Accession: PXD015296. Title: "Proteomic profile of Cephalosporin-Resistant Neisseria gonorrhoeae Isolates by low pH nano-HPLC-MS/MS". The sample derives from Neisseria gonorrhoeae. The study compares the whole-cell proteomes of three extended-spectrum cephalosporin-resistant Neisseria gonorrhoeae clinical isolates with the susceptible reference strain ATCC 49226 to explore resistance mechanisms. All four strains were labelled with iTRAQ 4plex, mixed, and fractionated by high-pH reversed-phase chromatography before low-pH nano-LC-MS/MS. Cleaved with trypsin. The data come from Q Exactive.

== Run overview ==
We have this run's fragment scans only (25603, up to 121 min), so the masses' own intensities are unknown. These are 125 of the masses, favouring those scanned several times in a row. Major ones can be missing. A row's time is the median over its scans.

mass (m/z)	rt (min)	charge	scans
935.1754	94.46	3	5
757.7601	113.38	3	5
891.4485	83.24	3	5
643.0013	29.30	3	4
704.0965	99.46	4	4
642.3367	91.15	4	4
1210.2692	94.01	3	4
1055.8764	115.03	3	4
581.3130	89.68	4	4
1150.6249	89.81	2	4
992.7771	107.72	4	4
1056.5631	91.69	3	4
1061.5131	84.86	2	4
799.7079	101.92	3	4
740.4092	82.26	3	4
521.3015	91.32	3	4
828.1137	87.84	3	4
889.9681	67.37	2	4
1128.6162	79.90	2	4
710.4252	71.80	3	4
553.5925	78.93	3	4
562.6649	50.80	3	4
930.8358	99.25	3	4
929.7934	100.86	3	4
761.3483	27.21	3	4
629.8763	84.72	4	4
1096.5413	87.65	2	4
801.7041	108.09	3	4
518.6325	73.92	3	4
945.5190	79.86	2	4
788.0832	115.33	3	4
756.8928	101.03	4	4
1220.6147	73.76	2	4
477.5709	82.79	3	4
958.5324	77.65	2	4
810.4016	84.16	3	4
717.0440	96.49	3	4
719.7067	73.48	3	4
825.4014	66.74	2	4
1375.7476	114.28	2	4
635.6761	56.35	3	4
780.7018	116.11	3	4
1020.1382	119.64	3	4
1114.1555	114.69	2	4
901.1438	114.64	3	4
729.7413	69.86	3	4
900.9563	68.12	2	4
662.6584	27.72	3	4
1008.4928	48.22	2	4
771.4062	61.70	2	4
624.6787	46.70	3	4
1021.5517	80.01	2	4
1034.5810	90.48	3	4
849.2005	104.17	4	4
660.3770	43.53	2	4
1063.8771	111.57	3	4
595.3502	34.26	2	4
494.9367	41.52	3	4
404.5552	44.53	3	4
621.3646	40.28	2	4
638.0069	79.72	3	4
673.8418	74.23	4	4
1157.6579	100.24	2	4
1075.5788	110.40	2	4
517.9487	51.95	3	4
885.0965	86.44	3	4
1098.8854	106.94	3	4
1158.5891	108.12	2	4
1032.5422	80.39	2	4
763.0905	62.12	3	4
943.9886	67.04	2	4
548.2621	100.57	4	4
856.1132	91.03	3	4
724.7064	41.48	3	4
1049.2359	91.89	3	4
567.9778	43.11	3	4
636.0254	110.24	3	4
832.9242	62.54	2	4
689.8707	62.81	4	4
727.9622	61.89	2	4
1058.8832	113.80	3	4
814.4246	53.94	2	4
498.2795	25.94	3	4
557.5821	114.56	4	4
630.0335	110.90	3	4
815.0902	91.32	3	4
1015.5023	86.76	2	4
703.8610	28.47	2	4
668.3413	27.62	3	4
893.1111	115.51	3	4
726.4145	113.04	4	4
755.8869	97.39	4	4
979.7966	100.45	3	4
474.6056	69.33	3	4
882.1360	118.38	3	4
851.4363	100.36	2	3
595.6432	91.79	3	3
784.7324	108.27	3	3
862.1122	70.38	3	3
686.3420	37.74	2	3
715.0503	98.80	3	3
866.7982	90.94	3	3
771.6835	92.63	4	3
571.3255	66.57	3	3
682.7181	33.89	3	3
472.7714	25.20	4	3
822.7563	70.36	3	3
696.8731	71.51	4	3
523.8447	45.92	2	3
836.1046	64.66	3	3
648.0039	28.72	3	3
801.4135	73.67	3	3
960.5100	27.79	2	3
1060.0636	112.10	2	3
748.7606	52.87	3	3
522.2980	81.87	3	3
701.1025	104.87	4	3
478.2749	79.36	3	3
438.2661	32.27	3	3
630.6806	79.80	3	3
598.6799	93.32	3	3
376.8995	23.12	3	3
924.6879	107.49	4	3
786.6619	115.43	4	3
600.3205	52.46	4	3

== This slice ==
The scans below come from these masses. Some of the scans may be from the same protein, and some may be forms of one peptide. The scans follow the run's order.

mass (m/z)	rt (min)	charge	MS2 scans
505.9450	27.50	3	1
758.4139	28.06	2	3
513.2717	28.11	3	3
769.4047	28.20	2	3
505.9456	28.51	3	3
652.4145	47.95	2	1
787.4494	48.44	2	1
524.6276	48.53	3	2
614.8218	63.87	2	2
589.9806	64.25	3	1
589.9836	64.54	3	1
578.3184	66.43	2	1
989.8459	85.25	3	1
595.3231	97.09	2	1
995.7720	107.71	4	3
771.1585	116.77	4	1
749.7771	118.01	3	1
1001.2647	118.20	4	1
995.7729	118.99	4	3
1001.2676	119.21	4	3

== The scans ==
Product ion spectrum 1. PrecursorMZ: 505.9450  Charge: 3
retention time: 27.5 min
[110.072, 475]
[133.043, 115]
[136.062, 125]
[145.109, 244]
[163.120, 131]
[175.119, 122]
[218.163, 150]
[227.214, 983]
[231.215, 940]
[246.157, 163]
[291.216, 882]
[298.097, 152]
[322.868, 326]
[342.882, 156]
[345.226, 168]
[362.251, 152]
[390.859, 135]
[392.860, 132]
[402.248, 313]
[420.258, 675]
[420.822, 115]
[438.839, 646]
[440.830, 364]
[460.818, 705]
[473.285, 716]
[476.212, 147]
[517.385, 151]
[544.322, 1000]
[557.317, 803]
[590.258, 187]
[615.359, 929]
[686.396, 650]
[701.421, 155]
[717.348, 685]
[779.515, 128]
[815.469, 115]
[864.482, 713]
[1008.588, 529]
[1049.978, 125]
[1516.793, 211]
Annotation:
291.216,y(1) +K[iTRAQ4plex]
420.258,y(2) +E
557.317,y(3) +H
717.348,y(4) +C[Carbamidomethyl]
246.157,b(1) +[iTRAQ4plex]-T
345.226,b(2) +V
473.285,b(3) +Q
544.322,b(4) +A
615.359,b(5) +A
686.396,b(6) +A
402.248,y(2)-H2O
218.163,a(1)
298.097,int. C[Carbamidomethyl]H
110.072,Imm-H
133.043,Imm-C(cam)
145.109,tag ion
Best candidate: [iTRAQ4plex]-TVQAAAIC[Carbamidomethyl]HEK[iTRAQ4plex]
How sure: 0.99
Source protein: Phosphate acetyltransferase (pta, A0A378VZW4)

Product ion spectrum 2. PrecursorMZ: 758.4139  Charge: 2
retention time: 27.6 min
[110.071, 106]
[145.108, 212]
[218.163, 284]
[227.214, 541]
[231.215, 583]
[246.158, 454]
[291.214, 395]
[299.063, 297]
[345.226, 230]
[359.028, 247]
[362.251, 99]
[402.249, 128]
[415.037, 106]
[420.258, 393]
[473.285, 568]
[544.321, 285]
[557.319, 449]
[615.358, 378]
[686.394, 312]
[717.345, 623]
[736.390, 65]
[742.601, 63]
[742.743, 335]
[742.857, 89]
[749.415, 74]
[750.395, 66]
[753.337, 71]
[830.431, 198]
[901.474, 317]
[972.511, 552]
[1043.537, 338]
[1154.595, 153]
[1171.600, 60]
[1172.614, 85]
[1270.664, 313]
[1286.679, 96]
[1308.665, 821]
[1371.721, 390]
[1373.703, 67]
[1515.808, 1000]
Same neutral mass as scan 1, in a different charge state and at about the same time. Shared peaks include that scan's b(3), b(4), b(5), b(6), y(1), y(2), y(3) and y(4).
Annotation:
291.214,y(1) +K[iTRAQ4plex]
420.258,y(2) +E
557.319,y(3) +H
717.345,y(4) +C[Carbamidomethyl]
830.431,y(5) +I
901.474,y(6) +A
972.511,y(7) +A
1043.537,y(8) +A
1171.600,y(9) +Q
1270.664,y(10) +V
246.158,b(1) +[iTRAQ4plex]-T
345.226,b(2) +V
473.285,b(3) +Q
544.321,b(4) +A
615.358,b(5) +A
686.394,b(6) +A
402.249,y(2)-H2O
218.163,a(1)
749.415,precursor-H2O²⁺
110.071,Imm-H
145.108,tag ion
1172.614,y(9) 13C
Best candidate: [iTRAQ4plex]-TVQAAAIC[Carbamidomethyl]HEK[iTRAQ4plex]
How sure: 0.99
Source protein: Phosphate acetyltransferase (pta, A0A378VZW4)

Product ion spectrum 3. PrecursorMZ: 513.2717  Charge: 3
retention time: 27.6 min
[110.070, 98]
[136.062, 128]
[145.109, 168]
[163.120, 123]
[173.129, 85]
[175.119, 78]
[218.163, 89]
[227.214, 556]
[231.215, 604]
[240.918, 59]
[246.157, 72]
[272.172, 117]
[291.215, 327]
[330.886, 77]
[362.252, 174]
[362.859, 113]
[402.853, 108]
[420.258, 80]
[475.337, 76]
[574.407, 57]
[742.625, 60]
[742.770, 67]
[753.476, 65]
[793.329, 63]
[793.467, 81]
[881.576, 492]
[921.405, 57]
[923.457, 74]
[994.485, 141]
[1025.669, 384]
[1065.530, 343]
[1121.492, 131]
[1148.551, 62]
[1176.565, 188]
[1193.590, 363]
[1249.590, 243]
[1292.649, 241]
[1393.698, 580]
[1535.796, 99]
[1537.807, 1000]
Compared with scan 2, this peptide measures about 21.98 Da heavier. Shared peaks include that scan's b(1) and y(1). Moved by the same mass: that scan's y(6) to 923.457, y(7) to 994.485, y(8) to 1065.530, y(9) to 1193.590, y(10) to 1292.649.
Annotation:
291.215,y(1) +K[iTRAQ4plex]
923.457,y(6)
994.485,y(7) +A
1065.530,y(8) +A
1193.590,y(9) +Q
1292.649,y(10) +V
246.157,b(1) +[iTRAQ4plex]-T
1176.565,y(9)-NH3
218.163,a(1)
1537.807,precursor
110.070,Imm-H
145.109,tag ion
Best candidate: [iTRAQ4plex]-TVQAAAIC[Carbamidomethyl]HEK[iTRAQ4plex] with a sodium ion in place of a proton (+21.982 Da); the site is not settled
How sure: 0.90
Source protein: Phosphate acetyltransferase (pta, A0A378VZW4)

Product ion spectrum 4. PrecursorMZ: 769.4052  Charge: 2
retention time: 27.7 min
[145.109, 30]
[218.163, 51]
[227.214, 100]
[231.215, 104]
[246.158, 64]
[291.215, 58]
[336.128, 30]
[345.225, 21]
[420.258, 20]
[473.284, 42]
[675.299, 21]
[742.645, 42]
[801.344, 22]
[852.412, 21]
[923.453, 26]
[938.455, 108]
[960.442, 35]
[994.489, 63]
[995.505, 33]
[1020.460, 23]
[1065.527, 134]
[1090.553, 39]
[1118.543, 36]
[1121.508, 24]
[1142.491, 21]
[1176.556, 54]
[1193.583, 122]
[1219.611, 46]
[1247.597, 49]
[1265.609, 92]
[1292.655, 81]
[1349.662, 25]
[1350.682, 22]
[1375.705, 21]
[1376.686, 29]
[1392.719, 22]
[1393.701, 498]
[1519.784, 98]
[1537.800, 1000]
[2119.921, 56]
Same neutral mass and time as scan 3, whose y(6), y(7), y(8), y(9) and y(10) are here too. So it is probably the same peptide, although on its own this scan gives no match.
Annotation: -
Best candidate: unassigned

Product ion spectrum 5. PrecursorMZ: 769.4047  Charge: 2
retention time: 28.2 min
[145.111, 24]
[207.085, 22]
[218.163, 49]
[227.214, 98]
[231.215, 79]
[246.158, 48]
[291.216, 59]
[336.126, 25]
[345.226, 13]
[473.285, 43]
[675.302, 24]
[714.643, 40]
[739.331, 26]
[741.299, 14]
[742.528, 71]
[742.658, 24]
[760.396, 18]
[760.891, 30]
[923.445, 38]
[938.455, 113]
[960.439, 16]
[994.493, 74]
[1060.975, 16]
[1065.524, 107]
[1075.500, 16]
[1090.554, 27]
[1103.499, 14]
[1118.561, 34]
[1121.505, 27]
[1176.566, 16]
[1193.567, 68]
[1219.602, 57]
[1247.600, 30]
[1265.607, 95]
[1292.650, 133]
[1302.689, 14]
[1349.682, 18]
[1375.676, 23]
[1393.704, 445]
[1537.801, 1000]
Same neutral mass as scan 3, at another charge. The peaks in common include that scan's b(1), y(1), y(6), y(7), y(8), y(9) and y(10).
Annotation:
291.216,y(1) +K[iTRAQ4plex]
739.331,y(4) +C[Carbamidomethyl]HE[Cation:Na]
923.445,y(6) +AI
994.493,y(7) +A
1065.524,y(8) +A
1193.567,y(9) +Q
1292.650,y(10) +V
246.158,b(1) +[iTRAQ4plex]-T
345.226,b(2) +V
473.285,b(3) +Q
1247.600,b(10)
1176.566,y(9)-NH3
218.163,a(1)
1219.602,a(10)
760.396,precursor-H2O²⁺
760.891,precursor-NH3²⁺
1537.801,precursor
145.111,tag ion
Best candidate: [iTRAQ4plex]-TVQAAAIC[Carbamidomethyl]HEK[iTRAQ4plex], carrying a sodium ion in place of a proton (+21.982 Da) at an undetermined site
How sure: 0.90
Source protein: Phosphate acetyltransferase (pta, A0A378VZW4)

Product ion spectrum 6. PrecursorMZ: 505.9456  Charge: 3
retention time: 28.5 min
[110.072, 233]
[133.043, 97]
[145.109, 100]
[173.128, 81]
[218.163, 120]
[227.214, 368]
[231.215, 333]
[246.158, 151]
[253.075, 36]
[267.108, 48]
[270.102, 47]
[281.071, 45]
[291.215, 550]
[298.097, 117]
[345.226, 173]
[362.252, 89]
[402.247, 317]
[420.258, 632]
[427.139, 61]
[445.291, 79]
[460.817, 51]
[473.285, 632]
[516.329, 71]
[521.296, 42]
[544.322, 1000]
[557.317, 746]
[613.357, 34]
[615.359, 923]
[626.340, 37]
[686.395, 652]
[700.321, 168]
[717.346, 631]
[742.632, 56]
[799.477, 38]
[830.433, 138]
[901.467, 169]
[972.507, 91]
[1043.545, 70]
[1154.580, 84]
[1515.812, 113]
The same neutral mass as scan 2, at another charge. Recurring here: scan 2's y(1), y(2), y(3), y(4), y(5), y(6), y(7) and y(8).
Annotation:
291.215,y(1) +K[iTRAQ4plex]
420.258,y(2) +E
557.317,y(3) +H
717.346,y(4) +C[Carbamidomethyl]
830.433,y(5) +I
901.467,y(6) +A
972.507,y(7) +A
1043.545,y(8) +A
246.158,b(1) +[iTRAQ4plex]-T
345.226,b(2) +V
473.285,b(3) +Q
544.322,b(4) +A
615.359,b(5) +A
686.395,b(6) +A
799.477,b(7) +I
402.247,y(2)-H2O
700.321,y(4)-NH3
1154.580,y(9)-NH3
218.163,a(1)
445.291,a(3)
516.329,a(4)
1515.812,precursor
267.108,int. HE
270.102,int. C[Carbamidomethyl]H-CO
298.097,int. C[Carbamidomethyl]H
427.139,int. C[Carbamidomethyl]HE
110.072,Imm-H
133.043,Imm-C(cam)
145.109,tag ion
Best candidate: [iTRAQ4plex]-TVQAAAIC[Carbamidomethyl]HEK[iTRAQ4plex]
How sure: 0.99
Source protein: Phosphate acetyltransferase (pta, A0A378VZW4)

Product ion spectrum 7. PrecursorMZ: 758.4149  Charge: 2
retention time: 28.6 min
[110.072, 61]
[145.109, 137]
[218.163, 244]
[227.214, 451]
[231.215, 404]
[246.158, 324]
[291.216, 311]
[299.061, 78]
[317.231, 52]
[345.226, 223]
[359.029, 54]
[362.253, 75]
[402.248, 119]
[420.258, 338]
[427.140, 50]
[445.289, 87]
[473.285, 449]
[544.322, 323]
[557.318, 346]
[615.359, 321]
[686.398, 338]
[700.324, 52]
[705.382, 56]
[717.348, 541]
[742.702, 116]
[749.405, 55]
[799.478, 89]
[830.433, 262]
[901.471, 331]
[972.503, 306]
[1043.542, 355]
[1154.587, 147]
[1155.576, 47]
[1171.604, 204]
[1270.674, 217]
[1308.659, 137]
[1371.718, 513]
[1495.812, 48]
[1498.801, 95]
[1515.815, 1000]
Same neutral mass as scan 6, at another charge and at about the same time. Shared peaks include that scan's y(1), y(2), y(3), y(4), y(5), y(6), y(7) and y(8).
Annotation:
291.216,y(1) +K[iTRAQ4plex]
420.258,y(2) +E
557.318,y(3) +H
717.348,y(4) +C[Carbamidomethyl]
830.433,y(5) +I
901.471,y(6) +A
972.503,y(7) +A
1043.542,y(8) +A
1171.604,y(9) +Q
1270.674,y(10) +V
246.158,b(1) +[iTRAQ4plex]-T
345.226,b(2) +V
473.285,b(3) +Q
544.322,b(4) +A
615.359,b(5) +A
686.398,b(6) +A
799.478,b(7) +I
402.248,y(2)-H2O
700.324,y(4)-NH3
1154.587,y(9)-NH3
218.163,a(1)
317.231,a(2)
445.289,a(3)
749.405,precursor-H2O²⁺
1515.815,precursor
427.140,int. C[Carbamidomethyl]HE
110.072,Imm-H
145.109,tag ion
Best candidate: [iTRAQ4plex]-TVQAAAIC[Carbamidomethyl]HEK[iTRAQ4plex]
How sure: 0.99
Source protein: Phosphate acetyltransferase (pta, A0A378VZW4)

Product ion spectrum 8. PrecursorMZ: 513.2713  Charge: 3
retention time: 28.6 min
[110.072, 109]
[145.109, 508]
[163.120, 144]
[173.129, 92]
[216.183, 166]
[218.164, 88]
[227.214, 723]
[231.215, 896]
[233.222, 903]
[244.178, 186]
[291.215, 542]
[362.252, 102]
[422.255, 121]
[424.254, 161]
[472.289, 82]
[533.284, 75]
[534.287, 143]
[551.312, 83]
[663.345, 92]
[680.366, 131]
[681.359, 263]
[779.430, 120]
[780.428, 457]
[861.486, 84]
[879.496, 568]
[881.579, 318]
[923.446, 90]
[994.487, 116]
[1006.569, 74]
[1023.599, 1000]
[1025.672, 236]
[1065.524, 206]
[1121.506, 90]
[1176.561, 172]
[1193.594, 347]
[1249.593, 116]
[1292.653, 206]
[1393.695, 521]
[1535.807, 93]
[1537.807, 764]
The same precursor as scan 3. Shared peaks include scan 3's y(1), y(6), y(7), y(8), y(9) and y(10).
Annotation:
291.215,y(1) +K[iTRAQ4plex]
923.446,y(6)
994.487,y(7) +A
1065.524,y(8) +A
1193.594,y(9) +Q
1292.653,y(10) +V
1176.561,y(9)-NH3
218.164,a(1)
1537.807,precursor
110.072,Imm-H
145.109,tag ion
Best candidate: [iTRAQ4plex]-TVQAAAIC[Carbamidomethyl]HEK[iTRAQ4plex] and a sodium ion in place of a proton (+21.982 Da), position not fixed by the fragments
How sure: 0.90
Source protein: Phosphate acetyltransferase (pta, A0A378VZW4)

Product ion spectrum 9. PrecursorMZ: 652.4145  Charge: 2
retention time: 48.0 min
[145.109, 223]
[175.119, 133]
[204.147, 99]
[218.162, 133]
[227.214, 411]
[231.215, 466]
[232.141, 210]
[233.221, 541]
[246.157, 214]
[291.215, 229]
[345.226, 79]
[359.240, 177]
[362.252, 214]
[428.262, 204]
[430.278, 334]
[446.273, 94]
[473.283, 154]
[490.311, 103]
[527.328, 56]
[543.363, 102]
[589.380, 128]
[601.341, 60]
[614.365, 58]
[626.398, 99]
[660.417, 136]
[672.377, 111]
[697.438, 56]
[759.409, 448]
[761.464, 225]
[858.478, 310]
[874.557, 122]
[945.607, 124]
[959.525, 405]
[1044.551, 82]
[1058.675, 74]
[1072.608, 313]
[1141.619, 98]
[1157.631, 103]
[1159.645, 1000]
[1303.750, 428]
Annotation:
291.215,y(1) +K[iTRAQ4plex]
362.252,y(2) +A
490.311,y(3) +Q
589.380,y(4) +V
660.417,y(5) +A
761.464,y(6) +T
1058.675,y(9) +IAL
246.157,b(1) +[iTRAQ4plex]-T
359.240,b(2) +I
430.278,b(3) +A
543.363,b(4) +L
345.226,y(2)-NH3
473.283,y(3)-NH3
626.398,b(5)-H2O
697.438,b(6)-H2O
218.162,a(1)
145.109,tag ion
Best candidate: [iTRAQ4plex]-TIALTAVQAK[iTRAQ4plex]
How sure: 0.99
Source protein: Phosphate acetyltransferase (pta, A0A378VZW4)

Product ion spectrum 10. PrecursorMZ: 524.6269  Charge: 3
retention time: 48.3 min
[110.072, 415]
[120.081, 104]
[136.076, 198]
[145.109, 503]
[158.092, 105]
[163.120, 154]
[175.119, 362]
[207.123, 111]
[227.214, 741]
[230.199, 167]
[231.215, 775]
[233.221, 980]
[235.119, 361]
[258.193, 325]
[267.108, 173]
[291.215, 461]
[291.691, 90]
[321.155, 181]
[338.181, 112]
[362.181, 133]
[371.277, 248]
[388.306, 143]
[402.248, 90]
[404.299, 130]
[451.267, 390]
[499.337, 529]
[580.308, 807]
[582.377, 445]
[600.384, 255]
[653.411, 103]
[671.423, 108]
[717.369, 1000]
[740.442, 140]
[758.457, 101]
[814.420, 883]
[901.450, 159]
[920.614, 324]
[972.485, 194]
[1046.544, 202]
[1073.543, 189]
Annotation:
175.119,y(1) +R
338.181,y(2) +Y
451.267,y(3) +L
580.308,y(4) +E
717.369,y(5) +H
814.420,y(6) +P
901.450,y(7) +S
972.485,y(8) +A
1073.543,y(9) +T
258.193,b(1) +[iTRAQ4plex]-I
371.277,b(2) +L
499.337,b(3) +Q
600.384,b(4) +T
671.423,b(5) +A
758.457,b(6) +S
158.092,y(1)-NH3
321.155,y(2)-NH3
582.377,b(4)-H2O
653.411,b(5)-H2O
740.442,b(6)-H2O
230.199,a(1)
207.123,int. PH-CO
235.119,int. PH
267.108,int. HE
110.072,Imm-H
136.076,Imm-Y
145.109,tag ion
Best candidate: [iTRAQ4plex]-ILQTASPHELYR
How sure: 0.99
Source protein: Phosphate acetyltransferase (pta, A0A378VZW4)

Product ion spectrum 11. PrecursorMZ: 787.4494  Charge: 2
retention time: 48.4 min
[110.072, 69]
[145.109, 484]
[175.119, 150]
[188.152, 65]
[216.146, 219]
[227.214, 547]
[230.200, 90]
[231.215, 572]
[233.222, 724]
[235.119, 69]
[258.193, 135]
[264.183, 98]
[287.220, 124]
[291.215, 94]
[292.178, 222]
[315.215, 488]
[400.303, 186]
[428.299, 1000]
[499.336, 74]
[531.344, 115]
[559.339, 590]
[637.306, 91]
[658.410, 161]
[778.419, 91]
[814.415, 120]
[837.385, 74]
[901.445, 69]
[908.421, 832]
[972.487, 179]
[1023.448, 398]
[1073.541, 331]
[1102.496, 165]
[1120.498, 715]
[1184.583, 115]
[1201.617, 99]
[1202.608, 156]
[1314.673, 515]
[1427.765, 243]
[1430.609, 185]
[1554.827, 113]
Annotation:
175.119,y(1) +R
814.415,y(6)
901.445,y(7) +S
972.487,y(8) +A
1073.541,y(9) +T
1201.617,y(10) +Q
1314.673,y(11) +L
258.193,b(1) +[iTRAQ4plex]-I
499.336,b(3) +LQ
1184.583,y(10)-NH3
230.200,a(1)
110.072,Imm-H
145.109,tag ion
Best candidate: [iTRAQ4plex]-ILQTASPHELYR picked at isotope +2
How sure: 0.90
Source protein: Phosphate acetyltransferase (pta, A0A378VZW4)

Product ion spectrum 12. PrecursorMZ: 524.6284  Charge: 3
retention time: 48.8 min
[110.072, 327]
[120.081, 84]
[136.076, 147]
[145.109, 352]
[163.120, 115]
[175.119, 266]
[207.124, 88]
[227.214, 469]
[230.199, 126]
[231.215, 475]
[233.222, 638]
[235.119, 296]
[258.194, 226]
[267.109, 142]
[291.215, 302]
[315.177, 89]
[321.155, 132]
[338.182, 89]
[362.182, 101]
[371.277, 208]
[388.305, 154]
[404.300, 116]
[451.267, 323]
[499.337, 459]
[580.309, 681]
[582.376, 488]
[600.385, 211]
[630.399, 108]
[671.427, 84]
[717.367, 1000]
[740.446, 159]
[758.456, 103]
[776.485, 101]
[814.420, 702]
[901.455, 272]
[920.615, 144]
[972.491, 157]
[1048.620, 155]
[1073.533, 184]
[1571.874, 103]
Same precursor as scan 10. The peaks in common include scan 10's y(2), y(3), y(4), y(5), y(6), y(7), y(8) and y(9).
Annotation:
175.119,y(1) +R
338.182,y(2) +Y
451.267,y(3) +L
580.309,y(4) +E
717.367,y(5) +H
814.420,y(6) +P
901.455,y(7) +S
972.491,y(8) +A
1073.533,y(9) +T
258.194,b(1) +[iTRAQ4plex]-I
371.277,b(2) +L
499.337,b(3) +Q
600.385,b(4) +T
671.427,b(5) +A
758.456,b(6) +S
321.155,y(2)-NH3
582.376,b(4)-H2O
740.446,b(6)-H2O
230.199,a(1)
1571.874,precursor
207.124,int. PH-CO
235.119,int. PH
267.109,int. HE
110.072,Imm-H
136.076,Imm-Y
145.109,tag ion
Best candidate: [iTRAQ4plex]-ILQTASPHELYR
How sure: 0.99
Source protein: Phosphate acetyltransferase (pta, A0A378VZW4)

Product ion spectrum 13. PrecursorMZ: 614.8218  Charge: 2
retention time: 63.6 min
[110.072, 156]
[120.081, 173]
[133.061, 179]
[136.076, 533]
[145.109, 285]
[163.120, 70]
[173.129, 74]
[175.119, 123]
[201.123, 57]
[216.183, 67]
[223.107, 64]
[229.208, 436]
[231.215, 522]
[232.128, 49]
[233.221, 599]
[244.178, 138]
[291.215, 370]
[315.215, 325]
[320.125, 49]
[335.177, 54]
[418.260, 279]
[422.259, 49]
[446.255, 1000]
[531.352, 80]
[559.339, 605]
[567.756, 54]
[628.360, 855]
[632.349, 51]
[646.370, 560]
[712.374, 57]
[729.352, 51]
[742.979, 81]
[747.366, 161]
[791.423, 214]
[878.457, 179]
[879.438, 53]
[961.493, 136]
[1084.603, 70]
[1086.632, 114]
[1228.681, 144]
Annotation:
133.061,y(1) +N
232.128,y(2) +V
244.178,b(1) +[iTRAQ4plex]-V
315.215,b(2) +A
446.255,b(3) +M
559.339,b(4) +I
646.370,b(5) +S
628.360,b(5)-H2O
791.423,b(6)-H2O
878.457,b(7)-H2O
216.183,a(1)
418.260,a(3)
173.129,int. IS-CO
201.123,int. IS
136.076,Imm-Y
145.109,tag ion
Best candidate: [iTRAQ4plex]-VAMISYSTVN
How sure: 0.99
Source protein: Phosphate acetyltransferase (pta, A0A378VZW4)

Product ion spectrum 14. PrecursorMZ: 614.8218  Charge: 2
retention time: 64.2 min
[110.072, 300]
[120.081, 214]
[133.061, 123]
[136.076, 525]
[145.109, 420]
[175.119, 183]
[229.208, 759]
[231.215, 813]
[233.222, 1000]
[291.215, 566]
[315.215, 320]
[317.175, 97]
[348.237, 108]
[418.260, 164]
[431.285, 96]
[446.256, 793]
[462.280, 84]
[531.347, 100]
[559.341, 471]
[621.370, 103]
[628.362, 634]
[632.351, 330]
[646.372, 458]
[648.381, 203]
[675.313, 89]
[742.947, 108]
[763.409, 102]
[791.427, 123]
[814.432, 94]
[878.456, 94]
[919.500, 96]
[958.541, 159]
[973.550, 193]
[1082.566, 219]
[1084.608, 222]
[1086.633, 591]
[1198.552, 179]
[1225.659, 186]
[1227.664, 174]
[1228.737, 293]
The same precursor as scan 13. Shared peaks include that scan's b(2), b(3), b(4), b(5) and y(1).
Annotation:
133.061,y(1) +N
315.215,b(2) +[iTRAQ4plex]-VA
446.256,b(3) +M
559.341,b(4) +I
646.372,b(5) +S
628.362,b(5)-H2O
791.427,b(6)-H2O
878.456,b(7)-H2O
418.260,a(3)
531.347,a(4)
136.076,Imm-Y
145.109,tag ion
Best candidate: [iTRAQ4plex]-VAMISYSTVN
How sure: 0.99
Source protein: Phosphate acetyltransferase (pta, A0A378VZW4)

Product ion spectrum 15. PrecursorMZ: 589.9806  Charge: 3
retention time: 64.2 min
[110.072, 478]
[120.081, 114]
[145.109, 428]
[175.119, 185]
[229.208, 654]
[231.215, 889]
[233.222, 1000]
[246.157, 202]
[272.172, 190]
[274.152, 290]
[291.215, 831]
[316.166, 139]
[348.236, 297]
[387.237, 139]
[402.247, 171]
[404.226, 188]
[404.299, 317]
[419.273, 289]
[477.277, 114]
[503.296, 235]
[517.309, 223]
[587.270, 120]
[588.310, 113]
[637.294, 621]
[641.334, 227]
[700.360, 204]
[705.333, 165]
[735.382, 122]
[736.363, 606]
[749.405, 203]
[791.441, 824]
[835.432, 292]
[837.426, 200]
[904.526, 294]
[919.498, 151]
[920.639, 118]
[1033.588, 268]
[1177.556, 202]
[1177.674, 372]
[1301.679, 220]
Annotation:
291.215,y(1) +K[iTRAQ4plex]
419.273,y(2) +Q
246.157,b(1) +[iTRAQ4plex]-T
637.294,b(4) +EFD
736.363,b(5) +V
835.432,b(6) +V
402.247,y(2)-NH3
120.081,Imm-F
145.109,tag ion
Best candidate: [iTRAQ4plex]-TEFDVVLASAGDQK[iTRAQ4plex]
How sure: 0.90
Source protein: Large ribosomal subunit protein bL12 (rplL, Q5F5R4)

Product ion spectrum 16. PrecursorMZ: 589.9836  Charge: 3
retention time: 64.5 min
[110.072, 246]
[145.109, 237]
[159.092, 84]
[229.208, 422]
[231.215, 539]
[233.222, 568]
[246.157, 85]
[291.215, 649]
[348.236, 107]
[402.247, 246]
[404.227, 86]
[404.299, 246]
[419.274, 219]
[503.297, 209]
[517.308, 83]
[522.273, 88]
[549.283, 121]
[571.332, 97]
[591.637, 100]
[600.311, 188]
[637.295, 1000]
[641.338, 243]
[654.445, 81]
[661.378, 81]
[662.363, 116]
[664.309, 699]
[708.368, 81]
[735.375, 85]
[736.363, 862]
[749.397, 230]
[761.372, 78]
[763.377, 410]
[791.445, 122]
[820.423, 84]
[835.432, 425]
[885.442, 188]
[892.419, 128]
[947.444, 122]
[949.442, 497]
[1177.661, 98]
The same precursor as scan 15 and at about the same time. Shared peaks include scan 15's b(1), b(4), b(5), b(6), y(1) and y(2).
Annotation:
291.215,y(1) +K[iTRAQ4plex]
419.274,y(2) +Q
662.363,y(5) +AGD
749.397,y(6) +S
820.423,y(7) +A
246.157,b(1) +[iTRAQ4plex]-T
522.273,b(3) +EF
637.295,b(4) +D
736.363,b(5) +V
835.432,b(6) +V
402.247,y(2)-NH3
708.368,a(5)
145.109,tag ion
Best candidate: [iTRAQ4plex]-TEFDVVLASAGDQK[iTRAQ4plex]
How sure: 0.99
Source protein: Large ribosomal subunit protein bL12 (rplL, Q5F5R4)

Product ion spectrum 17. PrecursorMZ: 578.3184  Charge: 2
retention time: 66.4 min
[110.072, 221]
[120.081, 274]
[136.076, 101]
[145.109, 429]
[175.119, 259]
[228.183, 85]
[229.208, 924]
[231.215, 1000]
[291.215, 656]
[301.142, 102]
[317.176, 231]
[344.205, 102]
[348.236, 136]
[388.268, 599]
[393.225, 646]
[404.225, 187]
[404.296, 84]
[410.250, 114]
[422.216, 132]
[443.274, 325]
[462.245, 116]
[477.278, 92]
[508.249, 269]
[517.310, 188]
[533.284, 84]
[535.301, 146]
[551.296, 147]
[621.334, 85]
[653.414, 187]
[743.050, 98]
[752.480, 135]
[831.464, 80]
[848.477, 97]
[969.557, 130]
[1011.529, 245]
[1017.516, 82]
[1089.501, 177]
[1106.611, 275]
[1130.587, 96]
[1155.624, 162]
Annotation:
175.119,y(1) +R
393.225,y(3) +FA
508.249,y(4) +D
621.334,y(5) +I
422.216,b(2) +[iTRAQ4plex]-YN
535.301,b(3) +L
1155.624,precursor
120.081,Imm-F
136.076,Imm-Y
145.109,tag ion
Best candidate: [iTRAQ4plex]-YNLIDFAR
How sure: 0.99
Source protein: Phosphate acetyltransferase (pta, A0A378VZW4)

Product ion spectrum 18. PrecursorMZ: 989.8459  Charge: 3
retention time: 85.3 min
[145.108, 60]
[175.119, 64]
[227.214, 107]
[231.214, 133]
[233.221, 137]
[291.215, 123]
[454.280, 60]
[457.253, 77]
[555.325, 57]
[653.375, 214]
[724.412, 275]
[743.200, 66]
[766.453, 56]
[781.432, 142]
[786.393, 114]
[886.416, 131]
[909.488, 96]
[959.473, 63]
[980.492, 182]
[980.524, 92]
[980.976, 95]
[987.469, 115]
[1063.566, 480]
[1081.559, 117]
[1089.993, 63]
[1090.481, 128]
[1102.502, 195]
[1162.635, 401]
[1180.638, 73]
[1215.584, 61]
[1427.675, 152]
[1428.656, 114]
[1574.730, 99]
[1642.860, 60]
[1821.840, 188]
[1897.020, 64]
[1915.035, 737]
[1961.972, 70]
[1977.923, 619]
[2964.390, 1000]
Annotation:
291.215,y(1) +K[iTRAQ4plex]
454.280,y(2) +Y
555.325,y(3) +T
886.416,y(6) +GNC[Carbamidomethyl]
987.469,y(7) +T
1102.502,y(8) +N[Deamidated]
1215.584,y(9) +L
1427.675,y(11) +PD
1574.730,y(12) +F
457.253,b(4)
653.375,b(6) +PV
724.412,b(7) +A
781.432,b(8) +G
909.488,b(9) +Q
980.524,b(10) +A
1081.559,b(11) +T
1180.638,b(12) +V
1063.566,b(11)-H2O
1162.635,b(12)-H2O
145.108,tag ion
Best candidate: [iTRAQ4plex]-APGSPVAGQATVLVFPDLN[Deamidated]TGNC[Carbamidomethyl]TYK[iTRAQ4plex] picked at isotope +1
How sure: 0.90
Source protein: Phosphate acetyltransferase (pta, A0A378VZW4)

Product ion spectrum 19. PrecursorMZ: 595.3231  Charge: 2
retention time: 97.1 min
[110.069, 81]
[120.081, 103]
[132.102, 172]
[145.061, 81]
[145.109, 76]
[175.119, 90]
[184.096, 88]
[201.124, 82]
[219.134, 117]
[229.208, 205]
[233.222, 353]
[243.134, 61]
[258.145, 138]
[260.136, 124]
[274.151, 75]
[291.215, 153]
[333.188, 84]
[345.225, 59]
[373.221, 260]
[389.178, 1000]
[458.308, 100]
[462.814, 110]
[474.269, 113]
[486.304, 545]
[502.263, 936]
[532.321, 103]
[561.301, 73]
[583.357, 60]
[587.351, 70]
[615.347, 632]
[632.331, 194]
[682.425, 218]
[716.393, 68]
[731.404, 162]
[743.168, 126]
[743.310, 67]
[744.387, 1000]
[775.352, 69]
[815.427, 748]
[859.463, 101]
Annotation:
132.102,y(1) +L
219.134,y(2) +S
274.151,b(1) +[iTRAQ4plex]-E
389.178,b(2) +D
502.263,b(3) +I
615.347,b(4) +L
744.387,b(5) +E
815.427,b(6) +A
201.124,y(2)-H2O
258.145,y(3)-H2O
474.269,a(3)
587.351,a(4)
716.393,a(5)
145.061,int. GS
243.134,int. LE
145.109,tag ion
Best candidate: [iTRAQ4plex]-EDILEAVGSL
How sure: 0.99
Source protein: Large ribosomal subunit protein bL12 (rplL, Q5F5R4)

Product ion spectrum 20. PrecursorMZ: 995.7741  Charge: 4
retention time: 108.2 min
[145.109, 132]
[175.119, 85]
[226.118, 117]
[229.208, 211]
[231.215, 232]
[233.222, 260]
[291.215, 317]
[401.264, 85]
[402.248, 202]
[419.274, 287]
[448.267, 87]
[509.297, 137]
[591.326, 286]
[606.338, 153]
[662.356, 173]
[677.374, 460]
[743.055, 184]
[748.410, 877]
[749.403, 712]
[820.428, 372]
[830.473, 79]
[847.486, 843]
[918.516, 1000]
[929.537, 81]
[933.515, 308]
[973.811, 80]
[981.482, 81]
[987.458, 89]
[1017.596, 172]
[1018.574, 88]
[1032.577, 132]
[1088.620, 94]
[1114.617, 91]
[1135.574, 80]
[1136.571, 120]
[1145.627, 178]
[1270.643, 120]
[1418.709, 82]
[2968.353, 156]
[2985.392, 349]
Relative to scan 16, the neutral mass is about 2212.14 Da heavier. Recurring here: that scan's y(1), y(2), y(5) and y(7).
Annotation:
291.215,y(1) +K[iTRAQ4plex]
419.274,y(2) +Q
591.326,y(4) +GD
662.356,y(5) +A
820.428,y(7) +AS
933.515,y(8) +L
1032.577,y(9) +V
448.267,b(3) +[iTRAQ4plex]-FGV
606.338,b(5) +SA
677.374,b(6) +A
748.410,b(7) +A
847.486,b(8) +V
918.516,b(9) +A
1017.596,b(10) +V
1088.620,b(11) +A
1145.627,b(12) +G
401.264,y(2)-H2O
402.248,y(2)-NH3
1114.617,y(10)-NH3
226.118,int. AGP
145.109,tag ion
Best candidate: [iTRAQ4plex]-FGVSAAAVAVAGPAGAGAADAEEK[iTRAQ4plex]TEFDVVLASAGDQK[iTRAQ4plex]
How sure: 0.90
Source protein: Large ribosomal subunit protein bL12 (rplL, Q5F5R4)

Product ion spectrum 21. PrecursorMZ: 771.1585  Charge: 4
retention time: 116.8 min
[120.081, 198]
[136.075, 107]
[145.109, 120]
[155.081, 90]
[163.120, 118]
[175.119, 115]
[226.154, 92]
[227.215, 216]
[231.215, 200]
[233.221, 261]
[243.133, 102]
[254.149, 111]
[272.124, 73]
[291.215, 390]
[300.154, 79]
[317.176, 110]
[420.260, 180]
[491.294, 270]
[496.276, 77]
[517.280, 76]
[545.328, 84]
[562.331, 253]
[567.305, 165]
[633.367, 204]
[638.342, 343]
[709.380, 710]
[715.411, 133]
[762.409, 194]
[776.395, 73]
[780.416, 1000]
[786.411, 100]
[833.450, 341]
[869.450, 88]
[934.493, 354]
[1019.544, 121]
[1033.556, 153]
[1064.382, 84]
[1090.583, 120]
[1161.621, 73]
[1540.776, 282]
Annotation:
291.215,y(1) +K[iTRAQ4plex]
420.260,y(2) +E
491.294,y(3) +A
562.331,y(4) +A
633.367,y(5) +A
762.409,y(6) +E
833.450,y(7) +A
1019.544,y(9) +SV
1090.583,y(10) +A
1161.621,y(11) +A
567.305,b(3) +[iTRAQ4plex]-QFF
638.342,b(4) +A
709.380,b(5) +A
780.416,b(6) +A
934.493,b(8) +PG
1033.556,b(9) +V
155.081,int. PG
243.133,int. LE
254.149,int. PGV
272.124,int. VDG
300.154,int. LEG
496.276,int. PGVLE
120.081,Imm-F
145.109,tag ion
Best candidate: [iTRAQ4plex]-QFFAAAPGVLEGFVVDGAAASVAEAAAEK[iTRAQ4plex]
How sure: 0.99
Source protein: Phosphate acetyltransferase (pta, A0A378VZW4)

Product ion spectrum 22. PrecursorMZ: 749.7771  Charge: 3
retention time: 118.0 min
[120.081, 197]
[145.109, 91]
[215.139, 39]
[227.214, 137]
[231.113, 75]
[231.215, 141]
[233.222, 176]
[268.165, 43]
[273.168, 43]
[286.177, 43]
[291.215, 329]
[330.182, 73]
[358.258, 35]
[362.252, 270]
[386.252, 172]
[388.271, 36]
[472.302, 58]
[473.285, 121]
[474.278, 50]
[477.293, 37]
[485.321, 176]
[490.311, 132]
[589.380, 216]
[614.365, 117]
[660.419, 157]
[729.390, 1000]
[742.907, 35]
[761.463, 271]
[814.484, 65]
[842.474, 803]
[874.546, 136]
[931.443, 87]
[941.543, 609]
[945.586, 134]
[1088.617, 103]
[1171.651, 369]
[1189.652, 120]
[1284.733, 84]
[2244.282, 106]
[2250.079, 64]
Relative to scan 9, this peptide measures about 943.50 Da heavier. Recurring here: scan 9's y(1), y(2), y(3), y(4), y(5) and y(6). Shifted by that mass: scan 9's b(1) to 1189.652 (b(10) here).
Annotation:
291.215,y(1) +K[iTRAQ4plex]
362.252,y(2) +A
490.311,y(3) +Q
589.380,y(4) +V
660.419,y(5) +A
761.463,y(6) +T
874.546,y(7) +L
945.586,y(8) +A
273.168,b(2) +[iTRAQ4plex]-GA
386.252,b(3) +L
485.321,b(4) +V
614.365,b(5) +E
729.390,b(6) +D
842.474,b(7) +I
941.543,b(8) +V
1088.617,b(9) +F
1189.652,b(10) +T
472.302,y(3)-H2O
473.285,y(3)-NH3
1171.651,b(10)-H2O
1284.733,b(11)-H2O
358.258,a(3)
814.484,a(7)
215.139,int. TI
268.165,int. TIA-H2O
286.177,int. TIA
120.081,Imm-F
145.109,tag ion
Best candidate: [iTRAQ4plex]-GALVEDIVFTIALTAVQAK[iTRAQ4plex]
How sure: 0.99
Source protein: Phosphate acetyltransferase (pta, A0A378VZW4)

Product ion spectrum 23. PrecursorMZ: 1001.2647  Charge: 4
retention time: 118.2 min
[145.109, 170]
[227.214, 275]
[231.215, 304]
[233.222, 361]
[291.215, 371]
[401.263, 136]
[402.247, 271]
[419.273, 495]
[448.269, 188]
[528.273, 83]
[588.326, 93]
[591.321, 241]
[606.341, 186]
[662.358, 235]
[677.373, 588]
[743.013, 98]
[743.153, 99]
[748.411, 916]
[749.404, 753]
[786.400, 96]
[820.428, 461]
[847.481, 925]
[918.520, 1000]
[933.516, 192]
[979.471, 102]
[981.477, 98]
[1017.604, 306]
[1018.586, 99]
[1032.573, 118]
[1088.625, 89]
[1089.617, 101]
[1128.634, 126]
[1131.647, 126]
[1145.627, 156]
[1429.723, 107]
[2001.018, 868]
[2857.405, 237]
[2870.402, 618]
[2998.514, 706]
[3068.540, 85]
Annotation:
291.215,y(1) +K[iTRAQ4plex]
419.273,y(2) +Q
591.321,y(4) +GD
662.358,y(5) +A
820.428,y(7) +AS
933.516,y(8) +L
1032.573,y(9) +V
1131.647,y(10) +V
2857.405,y(26)
448.269,b(3) +[iTRAQ4plex]-FGV
606.341,b(5) +SA
677.373,b(6) +A
748.411,b(7) +A
847.481,b(8) +V
918.520,b(9) +A
1088.625,b(11) +VA
401.263,y(2)-H2O
402.247,y(2)-NH3
588.326,b(5)-H2O
145.109,tag ion
Best candidate: [iTRAQ4plex]-FGVSAAAVAVAGPAGAGAADAEEK[iTRAQ4plex]TEFDVVLASAGDQK[iTRAQ4plex] and a sodium ion in place of a proton (+21.982 Da), position not fixed by the fragments
How sure: 0.40
Source protein: Large ribosomal subunit protein bL12 (rplL, Q5F5R4), if the peptide is right

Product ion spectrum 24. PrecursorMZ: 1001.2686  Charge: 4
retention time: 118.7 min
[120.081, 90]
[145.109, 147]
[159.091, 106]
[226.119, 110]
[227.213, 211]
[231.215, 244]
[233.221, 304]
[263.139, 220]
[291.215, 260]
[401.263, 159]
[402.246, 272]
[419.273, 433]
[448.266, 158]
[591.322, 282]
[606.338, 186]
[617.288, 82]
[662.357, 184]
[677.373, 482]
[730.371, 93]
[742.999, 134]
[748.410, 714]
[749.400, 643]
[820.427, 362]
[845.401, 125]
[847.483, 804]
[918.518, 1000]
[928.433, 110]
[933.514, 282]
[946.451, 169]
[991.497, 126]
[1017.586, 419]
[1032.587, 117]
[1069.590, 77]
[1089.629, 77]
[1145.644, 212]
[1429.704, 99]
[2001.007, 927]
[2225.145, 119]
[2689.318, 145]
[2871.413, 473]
Relative to scan 20, this peptide measures about 21.98 Da heavier. Recurring here: scan 20's b(12), y(1), y(2), y(4), y(5), y(7), y(8) and y(9).
Annotation:
291.215,y(1) +K[iTRAQ4plex]
419.273,y(2) +Q
591.322,y(4) +GD
662.357,y(5) +A
749.400,y(6) +S
820.427,y(7) +A
933.514,y(8) +L
1032.587,y(9) +V
2225.145,y(18)
2689.318,y(24)
448.266,b(3) +[iTRAQ4plex]-FGV
606.338,b(5) +SA
677.373,b(6) +A
748.410,b(7) +A
847.483,b(8) +V
918.518,b(9) +A
1017.586,b(10) +V
1145.644,b(12) +AG
2871.413,b(28)
401.263,y(2)-H2O
402.246,y(2)-NH3
226.119,int. AGP
120.081,Imm-F
145.109,tag ion
Best candidate: [iTRAQ4plex]-FGVSAAAVAVAGPAGAGAADAEEK[iTRAQ4plex]TEFDVVLASAGDQK[iTRAQ4plex] + a sodium ion in place of a proton (+21.982 Da) (site open)
How sure: 0.90
Source protein: Large ribosomal subunit protein bL12 (rplL, Q5F5R4)

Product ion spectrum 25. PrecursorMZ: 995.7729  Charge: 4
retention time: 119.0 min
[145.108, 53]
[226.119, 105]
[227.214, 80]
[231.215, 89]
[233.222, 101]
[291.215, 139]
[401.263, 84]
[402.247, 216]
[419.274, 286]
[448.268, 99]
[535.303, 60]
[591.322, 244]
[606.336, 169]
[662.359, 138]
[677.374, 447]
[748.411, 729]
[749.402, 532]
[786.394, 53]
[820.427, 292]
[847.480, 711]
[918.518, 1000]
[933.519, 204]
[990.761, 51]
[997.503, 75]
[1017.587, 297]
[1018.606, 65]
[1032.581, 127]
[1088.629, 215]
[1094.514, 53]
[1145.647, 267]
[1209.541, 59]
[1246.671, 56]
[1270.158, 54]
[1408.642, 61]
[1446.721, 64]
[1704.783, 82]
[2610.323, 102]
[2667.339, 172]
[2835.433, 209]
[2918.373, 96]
Same precursor as scan 20, but 11 min later. Recurring here: that scan's b(12), y(1), y(2), y(4), y(5), y(7), y(8) and y(9).
Annotation:
291.215,y(1) +K[iTRAQ4plex]
419.274,y(2) +Q
591.322,y(4) +GD
662.359,y(5) +A
820.427,y(7) +AS
933.519,y(8) +L
1032.581,y(9) +V
1246.671,y(11) +DV
2610.323,y(23)
2667.339,y(24) +G
2835.433,y(26) +PA
1446.721,y(27)²⁺ +G
448.268,b(3) +[iTRAQ4plex]-FGV
535.303,b(4) +S
606.336,b(5) +A
677.374,b(6) +A
748.411,b(7) +A
847.480,b(8) +V
918.518,b(9) +A
1017.587,b(10) +V
1088.629,b(11) +A
1145.647,b(12) +G
401.263,y(2)-H2O
402.247,y(2)-NH3
226.119,int. AGP
145.108,tag ion
Best candidate: [iTRAQ4plex]-FGVSAAAVAVAGPAGAGAADAEEK[iTRAQ4plex]TEFDVVLASAGDQK[iTRAQ4plex]
How sure: 0.99
Source protein: Large ribosomal subunit protein bL12 (rplL, Q5F5R4)

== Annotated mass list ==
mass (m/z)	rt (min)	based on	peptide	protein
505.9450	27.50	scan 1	[iTRAQ4plex]-TVQAAAIC[Carbamidomethyl]HEK[iTRAQ4plex]	pta
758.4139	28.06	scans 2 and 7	[iTRAQ4plex]-TVQAAAIC[Carbamidomethyl]HEK[iTRAQ4plex]	pta
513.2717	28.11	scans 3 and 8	[iTRAQ4plex]-TVQAAAIC[Carbamidomethyl]HEK[iTRAQ4plex] with a sodium ion in place of a proton (+21.982 Da); the site is not settled	pta
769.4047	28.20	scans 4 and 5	[iTRAQ4plex]-TVQAAAIC[Carbamidomethyl]HEK[iTRAQ4plex] + a sodium ion in place of a proton (+21.982 Da) (site open)	pta
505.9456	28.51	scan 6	[iTRAQ4plex]-TVQAAAIC[Carbamidomethyl]HEK[iTRAQ4plex]	pta
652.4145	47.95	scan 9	[iTRAQ4plex]-TIALTAVQAK[iTRAQ4plex]	pta
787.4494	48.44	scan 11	[iTRAQ4plex]-ILQTASPHELYR picked at isotope +2	pta
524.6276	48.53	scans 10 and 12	[iTRAQ4plex]-ILQTASPHELYR	pta
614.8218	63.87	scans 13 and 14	[iTRAQ4plex]-VAMISYSTVN	pta
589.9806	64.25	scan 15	[iTRAQ4plex]-TEFDVVLASAGDQK[iTRAQ4plex]	rplL
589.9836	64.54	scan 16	[iTRAQ4plex]-TEFDVVLASAGDQK[iTRAQ4plex]	rplL
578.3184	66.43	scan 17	[iTRAQ4plex]-YNLIDFAR	pta
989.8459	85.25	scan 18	[iTRAQ4plex]-APGSPVAGQATVLVFPDLN[Deamidated]TGNC[Carbamidomethyl]TYK[iTRAQ4plex] picked at isotope +1	pta
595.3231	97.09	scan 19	[iTRAQ4plex]-EDILEAVGSL	rplL
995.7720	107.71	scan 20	[iTRAQ4plex]-FGVSAAAVAVAGPAGAGAADAEEK[iTRAQ4plex]TEFDVVLASAGDQK[iTRAQ4plex]	rplL
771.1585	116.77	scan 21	[iTRAQ4plex]-QFFAAAPGVLEGFVVDGAAASVAEAAAEK[iTRAQ4plex]	pta
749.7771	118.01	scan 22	[iTRAQ4plex]-GALVEDIVFTIALTAVQAK[iTRAQ4plex]	pta
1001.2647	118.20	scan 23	[iTRAQ4plex]-FGVSAAAVAVAGPAGAGAADAEEK[iTRAQ4plex]TEFDVVLASAGDQK[iTRAQ4plex], carrying a sodium ion in place of a proton (+21.982 Da) at an undetermined site (only a guess)	rplL, if the peptide is right
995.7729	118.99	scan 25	[iTRAQ4plex]-FGVSAAAVAVAGPAGAGAADAEEK[iTRAQ4plex]TEFDVVLASAGDQK[iTRAQ4plex]	rplL
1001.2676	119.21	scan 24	[iTRAQ4plex]-FGVSAAAVAVAGPAGAGAADAEEK[iTRAQ4plex]TEFDVVLASAGDQK[iTRAQ4plex] plus a sodium ion in place of a proton (+21.982 Da), site not determined	rplL

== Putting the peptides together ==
- Scans 1, 2, 3, 5, 6, 7, 8, 9, 10, 11, 12, 13, 14, 17, 18, 21 and 22: 8 peptides of Phosphate acetyltransferase (pta, A0A378VZW4). These scans cover residues 6-17, 321-349, 382-389, 405-415, 574-583, 628-653 and 681-699 of its 703 residues.
- Scans 15, 16, 19, 20, 24 and 25: 3 peptides of Large ribosomal subunit protein bL12 (rplL, Q5F5R4). These scans cover residues 6-15 and 31-68 of its 123 residues. Scan 23 may belong here too.